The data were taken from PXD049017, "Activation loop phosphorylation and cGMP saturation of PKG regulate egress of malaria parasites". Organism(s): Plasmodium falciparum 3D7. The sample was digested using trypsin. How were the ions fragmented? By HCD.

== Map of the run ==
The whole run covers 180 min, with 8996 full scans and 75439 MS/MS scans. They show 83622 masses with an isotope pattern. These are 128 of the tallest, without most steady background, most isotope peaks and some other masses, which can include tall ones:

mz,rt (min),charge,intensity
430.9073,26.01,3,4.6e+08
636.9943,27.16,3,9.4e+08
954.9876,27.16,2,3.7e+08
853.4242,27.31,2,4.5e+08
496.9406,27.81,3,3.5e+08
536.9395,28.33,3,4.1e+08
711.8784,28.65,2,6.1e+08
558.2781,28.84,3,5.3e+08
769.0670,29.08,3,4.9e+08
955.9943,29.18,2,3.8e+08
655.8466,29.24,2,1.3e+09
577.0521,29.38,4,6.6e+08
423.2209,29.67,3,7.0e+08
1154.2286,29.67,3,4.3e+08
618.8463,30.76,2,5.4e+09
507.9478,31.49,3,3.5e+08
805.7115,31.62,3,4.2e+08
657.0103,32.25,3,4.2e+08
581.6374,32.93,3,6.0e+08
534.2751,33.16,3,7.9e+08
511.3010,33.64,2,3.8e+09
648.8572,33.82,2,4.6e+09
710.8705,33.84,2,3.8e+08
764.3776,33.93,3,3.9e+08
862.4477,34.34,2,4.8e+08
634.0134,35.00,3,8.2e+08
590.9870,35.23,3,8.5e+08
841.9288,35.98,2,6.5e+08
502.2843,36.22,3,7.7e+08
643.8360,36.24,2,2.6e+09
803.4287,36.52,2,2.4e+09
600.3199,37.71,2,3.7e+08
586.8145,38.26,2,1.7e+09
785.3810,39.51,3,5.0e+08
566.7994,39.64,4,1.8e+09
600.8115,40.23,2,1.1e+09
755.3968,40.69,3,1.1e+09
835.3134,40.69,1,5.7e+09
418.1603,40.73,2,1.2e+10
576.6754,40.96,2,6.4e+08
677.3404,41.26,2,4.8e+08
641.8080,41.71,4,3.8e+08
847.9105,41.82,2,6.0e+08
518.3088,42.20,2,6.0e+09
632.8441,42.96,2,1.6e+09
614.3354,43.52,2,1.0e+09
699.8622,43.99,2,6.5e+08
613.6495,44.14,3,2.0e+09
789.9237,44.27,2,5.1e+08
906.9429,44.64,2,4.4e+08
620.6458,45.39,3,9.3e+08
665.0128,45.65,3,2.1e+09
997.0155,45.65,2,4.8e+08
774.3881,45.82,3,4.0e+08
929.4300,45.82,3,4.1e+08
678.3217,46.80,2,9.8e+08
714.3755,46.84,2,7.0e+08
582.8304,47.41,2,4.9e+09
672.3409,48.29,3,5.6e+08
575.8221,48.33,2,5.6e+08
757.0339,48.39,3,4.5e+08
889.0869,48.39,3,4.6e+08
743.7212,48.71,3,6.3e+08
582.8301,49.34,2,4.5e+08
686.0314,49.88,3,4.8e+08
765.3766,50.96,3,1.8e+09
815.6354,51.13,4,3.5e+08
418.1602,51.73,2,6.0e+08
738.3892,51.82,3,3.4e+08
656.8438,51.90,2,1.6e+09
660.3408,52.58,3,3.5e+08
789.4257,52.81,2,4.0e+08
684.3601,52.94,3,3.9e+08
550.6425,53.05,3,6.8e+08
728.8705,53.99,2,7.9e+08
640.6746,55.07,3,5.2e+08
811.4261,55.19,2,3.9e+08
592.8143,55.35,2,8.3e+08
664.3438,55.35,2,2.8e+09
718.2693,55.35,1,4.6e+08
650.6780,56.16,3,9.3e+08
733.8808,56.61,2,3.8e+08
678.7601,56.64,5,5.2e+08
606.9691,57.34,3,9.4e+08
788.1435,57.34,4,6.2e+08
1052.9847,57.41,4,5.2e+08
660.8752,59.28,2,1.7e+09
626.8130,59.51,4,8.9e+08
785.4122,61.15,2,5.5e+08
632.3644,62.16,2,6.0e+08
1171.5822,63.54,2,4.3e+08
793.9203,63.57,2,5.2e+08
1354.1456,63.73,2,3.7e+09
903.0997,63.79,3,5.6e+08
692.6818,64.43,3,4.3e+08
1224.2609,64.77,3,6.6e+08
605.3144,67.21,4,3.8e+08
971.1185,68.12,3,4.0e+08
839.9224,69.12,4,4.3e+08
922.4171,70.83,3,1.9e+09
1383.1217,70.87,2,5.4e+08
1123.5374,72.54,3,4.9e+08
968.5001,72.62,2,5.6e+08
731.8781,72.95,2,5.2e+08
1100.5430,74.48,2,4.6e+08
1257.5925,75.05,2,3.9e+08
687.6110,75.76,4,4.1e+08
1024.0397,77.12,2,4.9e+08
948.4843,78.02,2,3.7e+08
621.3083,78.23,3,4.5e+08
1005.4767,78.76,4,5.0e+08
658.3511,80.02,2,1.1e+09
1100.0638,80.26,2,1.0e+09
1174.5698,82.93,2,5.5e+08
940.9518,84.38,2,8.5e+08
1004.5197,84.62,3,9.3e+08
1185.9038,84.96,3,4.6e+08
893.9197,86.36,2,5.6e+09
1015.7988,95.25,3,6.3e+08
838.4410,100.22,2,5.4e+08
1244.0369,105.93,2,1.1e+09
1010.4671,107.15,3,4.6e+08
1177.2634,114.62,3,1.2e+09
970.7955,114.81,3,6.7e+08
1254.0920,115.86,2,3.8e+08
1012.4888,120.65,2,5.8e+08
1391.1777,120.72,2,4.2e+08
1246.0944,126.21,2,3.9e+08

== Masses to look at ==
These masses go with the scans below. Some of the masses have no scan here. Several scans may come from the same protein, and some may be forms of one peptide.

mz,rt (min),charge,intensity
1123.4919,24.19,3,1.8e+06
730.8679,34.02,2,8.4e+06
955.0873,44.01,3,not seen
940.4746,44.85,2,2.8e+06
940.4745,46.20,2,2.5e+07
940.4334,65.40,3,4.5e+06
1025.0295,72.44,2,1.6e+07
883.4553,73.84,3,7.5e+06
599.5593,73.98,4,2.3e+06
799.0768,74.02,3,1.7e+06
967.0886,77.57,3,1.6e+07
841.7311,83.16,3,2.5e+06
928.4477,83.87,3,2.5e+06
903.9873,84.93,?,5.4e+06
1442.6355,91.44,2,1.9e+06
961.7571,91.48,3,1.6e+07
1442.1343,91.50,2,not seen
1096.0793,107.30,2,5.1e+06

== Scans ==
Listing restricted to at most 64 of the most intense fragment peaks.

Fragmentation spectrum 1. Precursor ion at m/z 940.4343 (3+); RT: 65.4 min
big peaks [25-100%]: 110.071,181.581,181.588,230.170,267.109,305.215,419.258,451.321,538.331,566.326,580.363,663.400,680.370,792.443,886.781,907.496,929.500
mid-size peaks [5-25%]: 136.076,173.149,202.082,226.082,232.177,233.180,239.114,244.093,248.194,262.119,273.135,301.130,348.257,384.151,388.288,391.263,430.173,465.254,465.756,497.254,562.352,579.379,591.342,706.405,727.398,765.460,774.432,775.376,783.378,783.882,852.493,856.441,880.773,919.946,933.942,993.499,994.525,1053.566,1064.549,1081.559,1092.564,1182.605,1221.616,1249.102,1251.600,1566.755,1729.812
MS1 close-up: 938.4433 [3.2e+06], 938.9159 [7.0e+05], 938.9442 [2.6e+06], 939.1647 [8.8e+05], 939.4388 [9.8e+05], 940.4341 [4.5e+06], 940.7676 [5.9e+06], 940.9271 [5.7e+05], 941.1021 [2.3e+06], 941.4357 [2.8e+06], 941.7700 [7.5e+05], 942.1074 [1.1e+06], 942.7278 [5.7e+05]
Interpreted peaks: 451.321: y1 +K[TMTpro], 580.363: y2 +E, 727.398: y3 +M[Oxidation], 856.441: y4 +E, 993.499: y5 +H, 497.254: y5++, 419.258: b1 +[TMTpro]-N, 566.326: b2 +F, 680.370: b3 +N, 907.496: b5 +LN, 994.525: b6 +S, 1081.559: b7 +S, 1182.605: b8 +T, 562.352: y2-H2O, 663.400: y3-CH4SO, 792.443: y4-CH4SO, 929.500: y5-CH4SO, 465.254: y5-CH4SO++, 1092.564: y6-CH4SO, 1221.616: b9-H2O, 391.263: a1, 538.331: a2, 1053.566: a7, 202.082: int NS, 226.082: int NE-H2O, 239.114: int HE-CO, 244.093: int NE, 262.119: int FN, 267.109: int HE, 273.135: int YH-CO, 301.130: int YH, 430.173: int EYH, 110.071: immonium H, 136.076: immonium Y, 305.215: tag ion
Potential peptides:
  [TMTpro]-NFNLNSSTGT[Phospho]NEYHEM[Oxidation]EK[TMTpro] (favoured, 65%)
  [TMTpro]-NFNLNSSTGTNEY[Phospho]HEM[Oxidation]EK[TMTpro] (outside chance, 20%)
  [TMTpro]-NFNLNSST[Phospho]GTNEYHEM[Oxidation]EK[TMTpro] (outside chance, 10%)
Positional isomers that this scan does not fully resolve.

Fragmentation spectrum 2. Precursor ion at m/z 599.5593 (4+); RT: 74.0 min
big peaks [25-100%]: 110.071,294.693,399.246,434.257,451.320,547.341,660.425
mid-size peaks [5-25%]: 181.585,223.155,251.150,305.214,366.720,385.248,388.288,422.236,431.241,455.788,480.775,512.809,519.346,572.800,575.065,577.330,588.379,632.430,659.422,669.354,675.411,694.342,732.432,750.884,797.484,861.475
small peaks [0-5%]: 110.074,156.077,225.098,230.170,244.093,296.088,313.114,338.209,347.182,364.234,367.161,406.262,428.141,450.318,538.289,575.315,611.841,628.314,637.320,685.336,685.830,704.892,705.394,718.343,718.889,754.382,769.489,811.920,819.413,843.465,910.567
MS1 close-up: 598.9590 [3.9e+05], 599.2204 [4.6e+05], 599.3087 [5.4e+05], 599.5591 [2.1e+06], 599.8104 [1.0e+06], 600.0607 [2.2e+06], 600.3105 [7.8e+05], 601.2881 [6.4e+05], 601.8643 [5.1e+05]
Interpreted peaks: 451.320: y1 +K[TMTpro], 588.379: y2 +H, 294.693: y2++, 675.411: y3 +S, 338.209: y3++, 732.432: y4 +G, 366.720: y4++, 861.475: y5 +E, 431.241: y5++, 480.775: y6++ +V, 538.289: y7++ +D, 434.257: b1 +[TMTpro]-E, 547.341: b2 +I, 660.425: b3 +L, 797.484: b4 +H, 399.246: b4++, 910.567: b5 +I, 455.788: b5++, 512.809: b6++ +N, 577.330: b7++ +E, 718.343: b9++ +S[Phospho]D, 843.465: y5-H2O, 422.236: y5-H2O++, 572.800: y8-H3PO4++, 637.320: y9-H3PO4++, 694.342: y10-H3PO4++, 750.884: y11-H3PO4++, 819.413: y12-H3PO4++, 611.841: b8-H3PO4++, 669.354: b9-H3PO4++, 718.889: b10-H3PO4++, 811.920: b12-H3PO4++, 406.262: a1, 519.346: a2, 632.430: a3, 769.489: a4, 575.065: parent-H3PO4++++, 223.155: int LH-CO, 225.098: int SH, 244.093: int NE, 251.150: int LH, 364.234: int ILH, 110.071: immonium H, 305.214: tag ion, 575.315: parent-H3PO4++++ M+1
Potential peptides:
  [TMTpro]-EILHINES[Phospho]DVEGSHK[TMTpro] (secure, 99%)

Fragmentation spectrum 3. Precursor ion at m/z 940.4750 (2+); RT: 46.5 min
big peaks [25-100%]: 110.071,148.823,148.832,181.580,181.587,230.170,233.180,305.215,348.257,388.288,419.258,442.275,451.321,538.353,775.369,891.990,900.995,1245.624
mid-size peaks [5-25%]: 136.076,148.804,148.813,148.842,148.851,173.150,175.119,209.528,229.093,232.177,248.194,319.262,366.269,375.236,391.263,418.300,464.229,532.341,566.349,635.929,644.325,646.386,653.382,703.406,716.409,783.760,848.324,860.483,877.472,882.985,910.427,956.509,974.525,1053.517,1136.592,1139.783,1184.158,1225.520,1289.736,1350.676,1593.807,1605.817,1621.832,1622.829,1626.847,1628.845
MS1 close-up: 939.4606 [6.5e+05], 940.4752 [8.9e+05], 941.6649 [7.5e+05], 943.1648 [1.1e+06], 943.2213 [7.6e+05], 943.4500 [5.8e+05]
Interpreted peaks: 451.321: y1 +K[TMTpro], 538.353: y2 +S, 653.382: y3 +D, 419.258: b1 +[TMTpro]-N, 532.341: b2 +I, 646.386: b3 +N, 1136.592: y8-H3PO4, 391.263: a1, 305.215: tag ion
Potential peptides:
  [TMTpro]-NINS[Phospho]NSNVDSK[TMTpro] (favoured, 65%)
  [TMTpro]-NINSNS[Phospho]NVDSK[TMTpro] (outside chance, 20%)
Positional isomers that this scan does not fully resolve.

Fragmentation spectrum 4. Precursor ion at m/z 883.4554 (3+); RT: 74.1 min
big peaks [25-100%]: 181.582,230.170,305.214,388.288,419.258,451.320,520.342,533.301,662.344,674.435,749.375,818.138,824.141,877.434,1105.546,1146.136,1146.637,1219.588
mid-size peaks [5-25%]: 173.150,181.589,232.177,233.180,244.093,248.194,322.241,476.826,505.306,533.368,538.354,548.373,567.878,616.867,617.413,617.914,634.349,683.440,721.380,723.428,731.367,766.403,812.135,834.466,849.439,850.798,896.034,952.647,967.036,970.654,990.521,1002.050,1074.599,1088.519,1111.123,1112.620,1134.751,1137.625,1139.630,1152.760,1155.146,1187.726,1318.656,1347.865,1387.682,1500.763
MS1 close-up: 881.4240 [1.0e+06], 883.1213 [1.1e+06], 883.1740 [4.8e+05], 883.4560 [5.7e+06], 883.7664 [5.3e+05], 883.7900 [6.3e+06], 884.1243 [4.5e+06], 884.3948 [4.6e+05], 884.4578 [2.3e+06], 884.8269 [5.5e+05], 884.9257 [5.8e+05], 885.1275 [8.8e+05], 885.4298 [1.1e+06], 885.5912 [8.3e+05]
Interpreted peaks: 451.320: y1 +K[TMTpro], 419.258: b1 +[TMTpro]-N, 533.301: b2 +N, 662.344: b3 +E, 749.375: b4 +S, 877.434: b5 +Q, 990.521: b6 +L, 1105.546: b7 +D, 1219.588: b8 +N, 1318.656: b9 +V, 520.342: y2-H3PO4, 952.647: y3-H3PO4, 476.826: y3-H3PO4++, 533.368: y4-H3PO4++, 616.867: y5-H3PO4++, 723.428: y7-H3PO4++, 731.367: b4-H2O, 1088.519: b7-NH3, 1387.682: b10-H3PO4, 1500.763: b11-H3PO4, 967.036: b12-H3PO4++, 505.306: a2, 634.349: a3, 721.380: a4, 849.439: a5, 850.798: parent-H3PO4+++, 244.093: int NE, 305.214: tag ion
Potential peptides:
  [TMTpro]-NNESQLDNVS[Phospho]IK[TMTpro]S[Phospho]K[TMTpro] (secure, 99%)

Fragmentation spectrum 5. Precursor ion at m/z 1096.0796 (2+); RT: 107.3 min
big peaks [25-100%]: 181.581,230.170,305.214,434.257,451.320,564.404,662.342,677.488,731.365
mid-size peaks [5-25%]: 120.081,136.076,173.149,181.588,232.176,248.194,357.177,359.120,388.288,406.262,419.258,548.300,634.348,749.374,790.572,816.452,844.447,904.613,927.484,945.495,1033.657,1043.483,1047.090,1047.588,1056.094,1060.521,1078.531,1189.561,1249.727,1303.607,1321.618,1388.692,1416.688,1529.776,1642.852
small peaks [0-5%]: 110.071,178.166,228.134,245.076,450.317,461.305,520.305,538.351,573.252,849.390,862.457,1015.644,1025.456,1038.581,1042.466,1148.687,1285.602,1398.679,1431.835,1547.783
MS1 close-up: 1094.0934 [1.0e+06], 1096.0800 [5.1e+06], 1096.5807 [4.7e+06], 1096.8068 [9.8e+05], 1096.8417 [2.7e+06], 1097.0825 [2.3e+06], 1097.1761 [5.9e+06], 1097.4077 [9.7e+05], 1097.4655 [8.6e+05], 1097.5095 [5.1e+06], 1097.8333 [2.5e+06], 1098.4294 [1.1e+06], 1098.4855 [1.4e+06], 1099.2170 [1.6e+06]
Interpreted peaks: 451.320: y1 +K[TMTpro], 564.404: y2 +L, 677.488: y3 +L, 790.572: y4 +L, 904.613: y5 +N, 1033.657: y6 +E, 1148.687: y7 +D, 434.257: b1 +[TMTpro]-E, 548.300: b2 +N, 662.342: b3 +N, 749.374: b4 +S, 862.457: b5 +L, 1043.483: b6 +T[Phospho], 1015.644: y6-H2O, 1431.835: y10-H3PO4, 731.365: b4-H2O, 844.447: b5-H2O, 945.495: b6-H3PO4, 1025.456: b6-H2O, 1060.521: b7-H3PO4, 1189.561: b8-H3PO4, 1303.607: b9-H3PO4, 1416.688: b10-H3PO4, 1529.776: b11-H3PO4, 1642.852: b12-H3PO4, 406.262: a1, 520.305: a2, 634.348: a3, 1047.090: parent-H3PO4++, 228.134: int NL, 245.076: int DE, 357.177: int ENL, 359.120: int DEN, 305.214: tag ion, 1047.588: parent-H3PO4++ M+1
Potential peptides:
  [TMTpro]-ENNSLT[Phospho]DENLLLK[TMTpro] (favoured, 70%)
  [TMTpro]-ENNS[Phospho]LTDENLLLK[TMTpro] (outside chance, 25%)
Positional isomers that this scan does not fully resolve.

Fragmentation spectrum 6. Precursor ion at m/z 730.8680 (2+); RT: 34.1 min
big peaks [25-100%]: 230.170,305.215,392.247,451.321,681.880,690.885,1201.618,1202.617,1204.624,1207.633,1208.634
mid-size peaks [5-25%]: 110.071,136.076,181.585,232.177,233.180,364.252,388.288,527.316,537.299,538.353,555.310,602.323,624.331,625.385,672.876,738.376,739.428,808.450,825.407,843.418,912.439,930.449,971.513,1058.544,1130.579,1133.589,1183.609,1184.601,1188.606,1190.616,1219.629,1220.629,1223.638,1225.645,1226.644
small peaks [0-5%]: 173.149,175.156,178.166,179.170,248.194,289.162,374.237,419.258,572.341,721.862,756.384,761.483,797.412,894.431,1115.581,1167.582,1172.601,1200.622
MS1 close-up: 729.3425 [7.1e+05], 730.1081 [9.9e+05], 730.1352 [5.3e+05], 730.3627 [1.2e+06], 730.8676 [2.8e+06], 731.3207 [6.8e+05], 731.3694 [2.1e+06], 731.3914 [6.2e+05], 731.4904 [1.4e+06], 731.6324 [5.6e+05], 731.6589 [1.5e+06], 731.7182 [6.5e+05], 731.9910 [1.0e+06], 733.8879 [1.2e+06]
Interpreted peaks: 451.321: y1 +K[TMTpro], 538.353: y2 +S, 625.385: y3 +S, 739.428: y4 +N, 392.247: b1 +[TMTpro]-S, 555.310: b2 +Y, 808.450: y5-H3PO4, 971.513: y6-H3PO4, 537.299: b2-H2O, 624.331: b3-H3PO4, 738.376: b4-H3PO4, 825.407: b5-H3PO4, 912.439: b6-H3PO4, 364.252: a1, 527.316: a2, 681.880: parent-H3PO4++, 721.862: parent-H2O++, 136.076: immonium Y, 305.215: tag ion
Potential peptides:
  [TMTpro]-SYS[Phospho]NSSK[TMTpro] (secure, 99%)

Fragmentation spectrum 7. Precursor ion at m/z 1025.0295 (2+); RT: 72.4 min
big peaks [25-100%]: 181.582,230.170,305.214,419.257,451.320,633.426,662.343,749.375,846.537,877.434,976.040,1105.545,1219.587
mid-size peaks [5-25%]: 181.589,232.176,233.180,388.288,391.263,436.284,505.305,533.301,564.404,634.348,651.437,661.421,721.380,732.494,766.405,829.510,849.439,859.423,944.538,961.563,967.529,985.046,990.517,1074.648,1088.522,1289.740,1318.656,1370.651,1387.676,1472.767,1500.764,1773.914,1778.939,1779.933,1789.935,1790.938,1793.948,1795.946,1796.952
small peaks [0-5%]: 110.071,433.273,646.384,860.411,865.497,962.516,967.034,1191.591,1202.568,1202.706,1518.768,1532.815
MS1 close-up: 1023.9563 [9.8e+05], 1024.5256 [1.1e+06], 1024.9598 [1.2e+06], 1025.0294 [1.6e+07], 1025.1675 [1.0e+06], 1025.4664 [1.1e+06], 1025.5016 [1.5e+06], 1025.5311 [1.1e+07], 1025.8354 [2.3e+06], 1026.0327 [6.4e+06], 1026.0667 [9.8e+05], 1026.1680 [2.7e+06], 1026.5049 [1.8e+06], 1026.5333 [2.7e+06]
Compared with scan 4, this peptide measures about 599.30 Da lighter. Shared peaks include scan 4's b3, b4, b5, b6, b7, b8, b9 and y1.
Interpreted peaks: 451.320: y1 +K[TMTpro], 564.404: y2 +I, 419.257: b1 +[TMTpro]-N, 533.301: b2 +N, 662.343: b3 +E, 749.375: b4 +S, 877.434: b5 +Q, 990.517: b6 +L, 1105.545: b7 +D, 1219.587: b8 +N, 1318.656: b9 +V, 633.426: y3-H3PO4, 732.494: y4-H3PO4, 846.537: y5-H3PO4, 961.563: y6-H3PO4, 1074.648: y7-H3PO4, 1202.706: y8-H3PO4, 1289.740: y9-H3PO4, 1532.815: y11-H3PO4, 859.423: b5-H2O, 860.411: b5-NH3, 1088.522: b7-NH3, 1202.568: b8-NH3, 1387.676: b10-H3PO4, 1500.764: b11-H3PO4, 391.263: a1, 505.305: a2, 634.348: a3, 721.380: a4, 849.439: a5, 962.516: a6, 1191.591: a8, 976.040: parent-H3PO4++, 305.214: tag ion
Potential peptides:
  [TMTpro]-NNESQLDNVS[Phospho]IK[TMTpro] (secure, 99%)

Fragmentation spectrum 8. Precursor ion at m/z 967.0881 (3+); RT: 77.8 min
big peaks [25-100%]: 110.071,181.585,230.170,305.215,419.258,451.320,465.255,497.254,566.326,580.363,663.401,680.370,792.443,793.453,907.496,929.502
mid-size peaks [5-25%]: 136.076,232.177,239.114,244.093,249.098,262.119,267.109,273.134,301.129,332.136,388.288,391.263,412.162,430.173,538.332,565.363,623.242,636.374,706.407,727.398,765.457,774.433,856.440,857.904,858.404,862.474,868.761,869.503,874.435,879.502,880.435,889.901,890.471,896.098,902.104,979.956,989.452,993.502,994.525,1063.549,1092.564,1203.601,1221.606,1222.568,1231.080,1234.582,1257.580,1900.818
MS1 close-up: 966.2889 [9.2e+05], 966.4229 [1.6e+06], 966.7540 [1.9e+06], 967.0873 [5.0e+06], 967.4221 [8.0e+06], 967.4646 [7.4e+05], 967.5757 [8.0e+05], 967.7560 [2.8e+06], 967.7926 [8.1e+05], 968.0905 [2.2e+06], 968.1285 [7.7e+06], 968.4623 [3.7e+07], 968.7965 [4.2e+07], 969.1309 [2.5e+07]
Interpreted peaks: 451.320: y1 +K[TMTpro], 580.363: y2 +E, 727.398: y3 +M[Oxidation], 856.440: y4 +E, 993.502: y5 +H, 497.254: y5++, 419.258: b1 +[TMTpro]-N, 566.326: b2 +F, 680.370: b3 +N, 793.453: b4 +L, 907.496: b5 +N, 994.525: b6 +S, 663.401: y3-CH4SO, 792.443: y4-CH4SO, 929.502: y5-CH4SO, 465.255: y5-CH4SO++, 890.471: b5-NH3, 1063.549: b7-H3PO4, 391.263: a1, 538.332: a2, 765.457: a4, 879.502: a5, 239.114: int HE-CO, 244.093: int NE, 249.098: int HE-H2O, 262.119: int FN, 267.109: int HE, 110.071: immonium H, 136.076: immonium Y, 305.215: tag ion
Potential peptides:
  [TMTpro]-NFNLNSS[Phospho]TGTNEY[Phospho]HEM[Oxidation]EK[TMTpro] (uncertain, 40%)
  [TMTpro]-NFNLNSS[Phospho]TGT[Phospho]NEYHEM[Oxidation]EK[TMTpro] (outside chance, 30%)
  [TMTpro]-NFNLNSS[Phospho]T[Phospho]GTNEYHEM[Oxidation]EK[TMTpro] (outside chance, 15%)
Positional isomers that this scan does not fully resolve.

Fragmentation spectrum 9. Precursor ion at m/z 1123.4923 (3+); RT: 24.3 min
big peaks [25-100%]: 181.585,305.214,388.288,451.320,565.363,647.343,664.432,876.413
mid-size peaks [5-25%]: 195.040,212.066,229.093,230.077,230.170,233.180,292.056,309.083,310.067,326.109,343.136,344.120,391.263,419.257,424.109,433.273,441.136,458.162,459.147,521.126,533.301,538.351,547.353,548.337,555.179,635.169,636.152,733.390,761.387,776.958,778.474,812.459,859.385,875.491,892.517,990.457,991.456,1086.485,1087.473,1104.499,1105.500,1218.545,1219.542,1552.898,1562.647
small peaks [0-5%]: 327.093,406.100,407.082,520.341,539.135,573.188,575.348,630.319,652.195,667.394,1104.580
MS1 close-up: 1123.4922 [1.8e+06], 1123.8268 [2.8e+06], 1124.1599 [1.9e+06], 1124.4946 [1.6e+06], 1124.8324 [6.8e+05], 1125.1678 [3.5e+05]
Interpreted peaks: 451.320: y1 +K[TMTpro], 565.363: y2 +N, 664.432: y3 +V, 778.474: y4 +N, 892.517: y5 +N, 419.257: b1 +[TMTpro]-N, 533.301: b2 +N, 647.343: b3 +N, 761.387: b4 +N, 876.413: b5 +D, 990.457: b6 +N, 1104.499: b7 +N, 1218.545: b8 +N, 547.353: y2-H2O, 548.337: y2-NH3, 875.491: y5-NH3, 630.319: b3-NH3, 859.385: b5-NH3, 1086.485: b7-H2O, 1087.473: b7-NH3, 391.263: a1, 733.390: a4, 229.093: int NN, 230.077: int ND, 343.136: int NNN, 344.120: int NND, 458.162: int NNND, 459.147: int NDND, 305.214: tag ion, 991.456: b6 M+1, 1105.500: b7 M+1, 1219.542: b8 M+1
Potential peptides:
  [TMTpro]-NNNNDNNNNDNDNNDNDNNNNVNK[TMTpro] (secure, 99%)

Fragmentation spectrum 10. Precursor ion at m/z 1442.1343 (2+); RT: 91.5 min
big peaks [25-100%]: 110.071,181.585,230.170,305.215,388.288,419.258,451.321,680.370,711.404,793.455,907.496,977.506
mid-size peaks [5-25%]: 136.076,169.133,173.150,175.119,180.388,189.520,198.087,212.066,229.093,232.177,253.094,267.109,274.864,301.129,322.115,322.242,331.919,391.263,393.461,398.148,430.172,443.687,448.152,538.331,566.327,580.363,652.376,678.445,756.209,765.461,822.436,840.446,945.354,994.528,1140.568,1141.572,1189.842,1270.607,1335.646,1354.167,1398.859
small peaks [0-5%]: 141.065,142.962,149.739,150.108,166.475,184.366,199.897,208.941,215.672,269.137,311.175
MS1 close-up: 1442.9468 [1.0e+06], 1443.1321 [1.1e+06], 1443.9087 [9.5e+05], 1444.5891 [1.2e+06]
Interpreted peaks: 451.321: y1 +K[TMTpro], 580.363: y2 +E, 711.404: y3 +M, 840.446: y4 +E, 977.506: y5 +H, 1140.568: y6 +Y, 419.258: b1 +[TMTpro]-N, 566.327: b2 +F, 680.370: b3 +N, 793.455: b4 +L, 907.496: b5 +N, 994.528: b6 +S, 822.436: y4-H2O, 391.263: a1, 538.331: a2, 652.376: a3, 765.461: a4, 267.109: int HE, 301.129: int YH, 398.148: int HEM, 430.172: int EYH, 110.071: immonium H, 136.076: immonium Y, 305.215: tag ion
Potential peptides:
  [TMTpro]-NFNLNSS[Phospho]T[Phospho]GTNEYHEMEK[TMTpro] (outside chance, 35%)
  [TMTpro]-NFNLNSS[Phospho]TGT[Phospho]NEYHEMEK[TMTpro] (outside chance, 35%)
  [TMTpro]-NFNLNSST[Phospho]GT[Phospho]NEYHEMEK[TMTpro] (outside chance, 10%)
  [TMTpro]-NFNLNS[Phospho]S[Phospho]TGTNEYHEMEK[TMTpro] (outside chance, 5%)
Positional isomers that this scan does not fully resolve.

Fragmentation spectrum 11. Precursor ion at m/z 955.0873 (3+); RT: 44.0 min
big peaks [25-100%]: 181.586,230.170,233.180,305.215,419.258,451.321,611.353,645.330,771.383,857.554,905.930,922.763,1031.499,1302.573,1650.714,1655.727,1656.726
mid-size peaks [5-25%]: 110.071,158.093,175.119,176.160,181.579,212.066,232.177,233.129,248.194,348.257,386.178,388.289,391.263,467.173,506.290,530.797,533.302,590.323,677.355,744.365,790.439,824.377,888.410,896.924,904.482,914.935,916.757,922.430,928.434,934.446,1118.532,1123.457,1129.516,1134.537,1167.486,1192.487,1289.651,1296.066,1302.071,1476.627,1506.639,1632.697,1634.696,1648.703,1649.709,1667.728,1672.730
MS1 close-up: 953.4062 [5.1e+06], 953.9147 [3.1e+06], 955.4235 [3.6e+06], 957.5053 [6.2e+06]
Interpreted peaks: 451.321: y1 +K[TMTpro], 611.353: y2 +C[Carbamidomethyl], 771.383: y3 +C[Carbamidomethyl], 934.446: y4 +Y, 1031.499: y5 +P, 1118.532: y6 +S, 419.258: b1 +[TMTpro]-N, 533.302: b2 +N, 590.323: b3 +G, 677.355: b4 +S, 790.439: b5 +I, 904.482: b6 +N, 530.797: b7++ +R, 1289.651: b9 +ND, 645.330: b9++, 1476.627: y9-H3PO4, 744.365: b11-H3PO4++, 824.377: b12-H3PO4++, 391.263: a1, 922.430: parent-H3PO4+++, 386.178: int RND, 305.215: tag ion, 922.763: parent-H3PO4+++ M+1
Potential peptides:
  [TMTpro]-NNGSINRNDS[Phospho]EC[Carbamidomethyl]SPYC[Carbamidomethyl]C[Carbamidomethyl]K[TMTpro] (secure, 98%)

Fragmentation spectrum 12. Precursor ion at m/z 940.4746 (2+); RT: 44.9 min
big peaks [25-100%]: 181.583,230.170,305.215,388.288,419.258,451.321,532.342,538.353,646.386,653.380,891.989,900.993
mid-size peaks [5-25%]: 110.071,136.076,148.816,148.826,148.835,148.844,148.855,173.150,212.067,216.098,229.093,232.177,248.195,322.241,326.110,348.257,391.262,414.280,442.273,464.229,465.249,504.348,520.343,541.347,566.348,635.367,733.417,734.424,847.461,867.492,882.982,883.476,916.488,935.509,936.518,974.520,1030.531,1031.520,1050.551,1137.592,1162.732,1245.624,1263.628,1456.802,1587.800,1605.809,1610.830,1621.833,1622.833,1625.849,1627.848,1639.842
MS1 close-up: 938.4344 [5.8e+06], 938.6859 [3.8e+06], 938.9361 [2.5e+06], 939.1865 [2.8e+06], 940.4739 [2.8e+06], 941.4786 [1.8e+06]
Interpreted peaks: 451.321: y1 +K[TMTpro], 538.353: y2 +S, 653.380: y3 +D, 419.258: b1 +[TMTpro]-N, 532.342: b2 +I, 646.386: b3 +N, 733.417: b4 +S, 847.461: b5 +N, 520.343: y2-H2O, 635.367: y3-H2O, 935.509: y6-H3PO4, 916.488: b6-H3PO4, 1030.531: b7-H3PO4, 391.262: a1, 504.348: a2, 305.215: tag ion, 936.518: y6-H3PO4 M+1
Potential peptides:
  [TMTpro]-NINSNS[Phospho]NVDSK[TMTpro] (secure, 99%)

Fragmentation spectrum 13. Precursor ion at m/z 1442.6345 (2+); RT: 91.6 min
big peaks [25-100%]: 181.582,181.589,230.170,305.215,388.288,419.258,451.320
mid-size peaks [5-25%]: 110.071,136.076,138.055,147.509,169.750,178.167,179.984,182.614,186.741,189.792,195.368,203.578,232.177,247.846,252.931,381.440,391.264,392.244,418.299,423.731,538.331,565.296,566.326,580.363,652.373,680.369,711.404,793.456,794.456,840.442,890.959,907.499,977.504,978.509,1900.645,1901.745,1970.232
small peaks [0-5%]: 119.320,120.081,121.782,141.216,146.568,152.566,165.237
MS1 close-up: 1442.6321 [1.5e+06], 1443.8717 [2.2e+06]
Interpreted peaks: 451.320: y1 +K[TMTpro], 580.363: y2 +E, 711.404: y3 +M, 840.442: y4 +E, 977.504: y5 +H, 419.258: b1 +[TMTpro]-N, 566.326: b2 +F, 680.369: b3 +N, 793.456: b4 +L, 907.499: b5 +N, 391.264: a1, 538.331: a2, 652.373: a3, 110.071: immonium H, 120.081: immonium F, 136.076: immonium Y, 305.215: tag ion, 794.456: b4 M+1, 978.509: y5 M+1
Potential peptides:
  [TMTpro]-NFNLNS[Phospho]S[Phospho]TGTNEYHEMEK[TMTpro] with an M+1 precursor (outside chance, 25%)
  [TMTpro]-NFNLNS[Phospho]STGTNEY[Phospho]HEMEK[TMTpro] with an M+1 precursor (outside chance, 10%)
  [TMTpro]-NFNLNS[Phospho]STGT[Phospho]NEYHEMEK[TMTpro] with an M+1 precursor (outside chance, 10%)
  [TMTpro]-NFNLNS[Phospho]ST[Phospho]GTNEYHEMEK[TMTpro] with an M+1 precursor (outside chance, 10%)
Positional isomers that this scan does not fully resolve.

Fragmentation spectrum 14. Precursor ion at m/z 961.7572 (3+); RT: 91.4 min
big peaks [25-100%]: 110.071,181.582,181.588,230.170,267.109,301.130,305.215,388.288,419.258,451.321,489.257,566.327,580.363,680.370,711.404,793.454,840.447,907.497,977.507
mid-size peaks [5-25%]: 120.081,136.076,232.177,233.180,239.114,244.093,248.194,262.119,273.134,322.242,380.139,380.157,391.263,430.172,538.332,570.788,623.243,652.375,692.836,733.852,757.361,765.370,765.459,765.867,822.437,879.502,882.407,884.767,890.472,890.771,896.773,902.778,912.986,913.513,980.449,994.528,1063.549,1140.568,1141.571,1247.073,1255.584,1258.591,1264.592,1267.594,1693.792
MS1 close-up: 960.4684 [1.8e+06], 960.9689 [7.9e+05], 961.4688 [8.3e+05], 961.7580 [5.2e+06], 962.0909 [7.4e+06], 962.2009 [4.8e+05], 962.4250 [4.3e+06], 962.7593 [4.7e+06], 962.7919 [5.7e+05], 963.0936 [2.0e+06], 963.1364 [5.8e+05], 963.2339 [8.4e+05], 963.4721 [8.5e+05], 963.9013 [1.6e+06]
Interpreted peaks: 451.321: y1 +K[TMTpro], 580.363: y2 +E, 711.404: y3 +M, 840.447: y4 +E, 977.507: y5 +H, 489.257: y5++, 1140.568: y6 +Y, 570.788: y6++, 419.258: b1 +[TMTpro]-N, 566.327: b2 +F, 680.370: b3 +N, 793.454: b4 +L, 907.497: b5 +N, 994.528: b6 +S, 822.437: y4-H2O, 733.852: y9-H3PO4++, 890.472: b5-NH3, 1063.549: b7-H3PO4, 391.263: a1, 538.332: a2, 652.375: a3, 765.459: a4, 879.502: a5, 239.114: int HE-CO, 244.093: int NE, 262.119: int FN, 267.109: int HE, 273.134: int YH-CO, 301.130: int YH, 430.172: int EYH, 110.071: immonium H, 120.081: immonium F, 136.076: immonium Y, 305.215: tag ion, 1141.571: y6 M+1
Potential peptides:
  [TMTpro]-NFNLNSS[Phospho]TGT[Phospho]NEYHEMEK[TMTpro] (favoured, 70%)
  [TMTpro]-NFNLNSS[Phospho]T[Phospho]GTNEYHEMEK[TMTpro] (outside chance, 15%)
  [TMTpro]-NFNLNSST[Phospho]GT[Phospho]NEYHEMEK[TMTpro] (outside chance, 10%)
Positional isomers that this scan does not fully resolve.

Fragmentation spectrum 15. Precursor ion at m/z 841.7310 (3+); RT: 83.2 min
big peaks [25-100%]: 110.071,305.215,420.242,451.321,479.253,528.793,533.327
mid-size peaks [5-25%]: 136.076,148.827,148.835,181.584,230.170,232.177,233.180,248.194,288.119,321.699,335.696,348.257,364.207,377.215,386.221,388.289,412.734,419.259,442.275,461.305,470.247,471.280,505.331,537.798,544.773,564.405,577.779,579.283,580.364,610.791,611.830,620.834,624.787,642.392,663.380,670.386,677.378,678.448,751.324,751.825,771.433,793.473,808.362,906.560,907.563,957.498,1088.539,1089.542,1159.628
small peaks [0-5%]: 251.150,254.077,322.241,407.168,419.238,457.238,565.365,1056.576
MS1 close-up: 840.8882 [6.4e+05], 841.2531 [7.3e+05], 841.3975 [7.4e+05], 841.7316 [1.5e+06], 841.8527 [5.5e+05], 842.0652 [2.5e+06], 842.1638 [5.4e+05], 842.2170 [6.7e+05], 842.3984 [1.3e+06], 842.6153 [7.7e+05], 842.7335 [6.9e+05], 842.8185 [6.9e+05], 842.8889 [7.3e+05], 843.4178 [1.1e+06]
Interpreted peaks: 451.321: y1 +K[TMTpro], 564.405: y2 +I, 678.448: y3 +N, 793.473: y4 +D, 906.560: y5 +L, 420.242: b1 +[TMTpro]-D, 533.327: b2 +I, 670.386: b3 +H, 335.696: b3++, 771.433: b4 +T, 386.221: b4++, 957.498: b6 +AD, 479.253: b6++, 1088.539: b7 +M, 544.773: b7++, 624.787: b8++ +C[Carbamidomethyl], 377.215: b4-H2O++, 412.734: b5-H2O++, 470.247: b6-H2O++, 505.331: a2, 642.392: a3, 251.150: int IH, 288.119: int TAD, 110.071: immonium H, 305.215: tag ion, 907.563: y5 M+1, 1089.542: b7 M+1
Potential peptides:
  [TMTpro]-DIHTADMC[Carbamidomethyl]SS[Phospho]DLDNIK[TMTpro] (uncertain, 55%)
  [TMTpro]-DIHTADMC[Carbamidomethyl]S[Phospho]SDLDNIK[TMTpro] (uncertain, 40%)
Positional isomers that this scan does not fully resolve.

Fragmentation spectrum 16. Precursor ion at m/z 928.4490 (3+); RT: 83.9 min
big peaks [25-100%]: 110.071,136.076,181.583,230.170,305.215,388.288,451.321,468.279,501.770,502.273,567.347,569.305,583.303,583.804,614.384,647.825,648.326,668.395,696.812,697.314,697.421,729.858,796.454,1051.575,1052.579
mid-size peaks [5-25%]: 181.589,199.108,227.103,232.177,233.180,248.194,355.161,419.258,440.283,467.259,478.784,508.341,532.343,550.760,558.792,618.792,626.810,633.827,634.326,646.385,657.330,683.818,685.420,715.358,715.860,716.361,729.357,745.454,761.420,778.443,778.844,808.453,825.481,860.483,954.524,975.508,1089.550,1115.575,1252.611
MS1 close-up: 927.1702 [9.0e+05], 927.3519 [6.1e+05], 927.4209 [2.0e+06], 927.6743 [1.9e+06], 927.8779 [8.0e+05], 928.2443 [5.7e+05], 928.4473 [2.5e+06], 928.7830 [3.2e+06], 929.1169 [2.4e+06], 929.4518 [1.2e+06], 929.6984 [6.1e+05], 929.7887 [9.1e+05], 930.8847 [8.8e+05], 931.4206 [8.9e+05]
Interpreted peaks: 451.321: y1 +K[TMTpro], 614.384: y2 +Y, 761.420: y3 +M[Oxidation], 1115.575: y6 +PEQ, 468.279: b1 +[TMTpro]-Y, 567.347: b2 +V, 668.395: b3 +T, 796.454: b4 +Q, 467.259: b5++ +H, 550.760: b6++ +S[Phospho], 696.812: b8++ +YE, 697.421: y3-CH4SO, 825.481: y4-CH4SO, 954.524: y5-CH4SO, 1051.575: y6-CH4SO, 778.443: b4-H2O, 501.770: b6-H3PO4++, 583.303: b7-H3PO4++, 647.825: b8-H3PO4++, 729.357: b9-H3PO4++, 440.283: a1, 355.161: int PEQ, 110.071: immonium H, 136.076: immonium Y, 305.215: tag ion, 502.273: b6-H3PO4++ M+1, 583.804: b7-H3PO4++ M+1, 648.326: b8-H3PO4++ M+1, 697.314: b8++ M+1, 1052.579: y6-CH4SO M+1
Potential peptides:
  [TMTpro]-YVTQHS[Phospho]YEYLPEQM[Oxidation]YK[TMTpro] (secure, 99%)

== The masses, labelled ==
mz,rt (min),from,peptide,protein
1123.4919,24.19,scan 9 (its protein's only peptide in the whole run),[TMTpro]-NNNNDNNNNDNDNNDNDNNNNVNK[TMTpro],Phosphoinositide phosphatase SAC1 (Q8IDF9) (rests on one peptide)
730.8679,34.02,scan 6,[TMTpro]-SYS[Phospho]NSSK[TMTpro],Uncharacterized protein (Q8I514)
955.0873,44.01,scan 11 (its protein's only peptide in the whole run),[TMTpro]-NNGSINRNDS[Phospho]EC[Carbamidomethyl]SPYC[Carbamidomethyl]C[Carbamidomethyl]K[TMTpro],"Diphthamide biosynthesis protein 2, putative (Q8ILG9) (rests on one peptide)"
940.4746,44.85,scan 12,[TMTpro]-NINSNS[Phospho]NVDSK[TMTpro],Uncharacterized protein (Q8I514)
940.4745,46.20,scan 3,[TMTpro]-NINS[Phospho]NSNVDSK[TMTpro] (site uncertain),Uncharacterized protein (Q8I514)
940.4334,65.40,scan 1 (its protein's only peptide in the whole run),[TMTpro]-NFNLNSSTGT[Phospho]NEYHEM[Oxidation]EK[TMTpro] (site uncertain),Protein FAM33A (O97253) (rests on one peptide)
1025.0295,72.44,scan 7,[TMTpro]-NNESQLDNVS[Phospho]IK[TMTpro],Uncharacterized protein (Q8I514)
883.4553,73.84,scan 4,[TMTpro]-NNESQLDNVS[Phospho]IK[TMTpro]S[Phospho]K[TMTpro],Uncharacterized protein (Q8I514)
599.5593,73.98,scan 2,[TMTpro]-EILHINES[Phospho]DVEGSHK[TMTpro],"RING zinc finger protein, putative (Q8IJS5)"
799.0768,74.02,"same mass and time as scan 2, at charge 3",[TMTpro]-EILHINES[Phospho]DVEGSHK[TMTpro],"RING zinc finger protein, putative (Q8IJS5)"
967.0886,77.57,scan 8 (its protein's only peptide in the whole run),[TMTpro]-NFNLNSS[Phospho]TGTNEY[Phospho]HEM[Oxidation]EK[TMTpro] (site uncertain),Protein FAM33A (O97253) (rests on one peptide)
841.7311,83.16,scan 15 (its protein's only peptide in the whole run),[TMTpro]-DIHTADMC[Carbamidomethyl]SS[Phospho]DLDNIK[TMTpro] (site uncertain),Uncharacterized protein (Q8IE71) (rests on one peptide)
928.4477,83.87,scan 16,[TMTpro]-YVTQHS[Phospho]YEYLPEQM[Oxidation]YK[TMTpro],"RING zinc finger protein, putative (Q8IJS5)"
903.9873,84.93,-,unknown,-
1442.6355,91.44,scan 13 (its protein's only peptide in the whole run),[TMTpro]-NFNLNS[Phospho]S[Phospho]TGTNEYHEMEK[TMTpro] with an M+1 precursor (only a guess),"Protein FAM33A (O97253), if the peptide is right (rests on one peptide)"
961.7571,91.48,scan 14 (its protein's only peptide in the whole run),[TMTpro]-NFNLNSS[Phospho]TGT[Phospho]NEYHEMEK[TMTpro] (site uncertain),Protein FAM33A (O97253) (rests on one peptide)
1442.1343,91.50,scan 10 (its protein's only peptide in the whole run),[TMTpro]-NFNLNSS[Phospho]T[Phospho]GTNEYHEMEK[TMTpro] (site uncertain),Protein FAM33A (O97253) (rests on one peptide)
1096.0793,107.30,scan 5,[TMTpro]-ENNSLT[Phospho]DENLLLK[TMTpro] (site uncertain),"RING zinc finger protein, putative (Q8IJS5)"

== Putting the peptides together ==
- Scans 2, 5 and 16: 3 peptides of RING zinc finger protein, putative (PF3D7_1012000, Q8IJS5). These scans cover residues 31-45 and 626-654 of its 781 residues.
- Scans 3, 4, 6, 7 and 12: 4 peptides of Uncharacterized protein (PF3D7_1241500, Q8I514). These scans cover residues 209-222 and 236-253 of its 420 residues.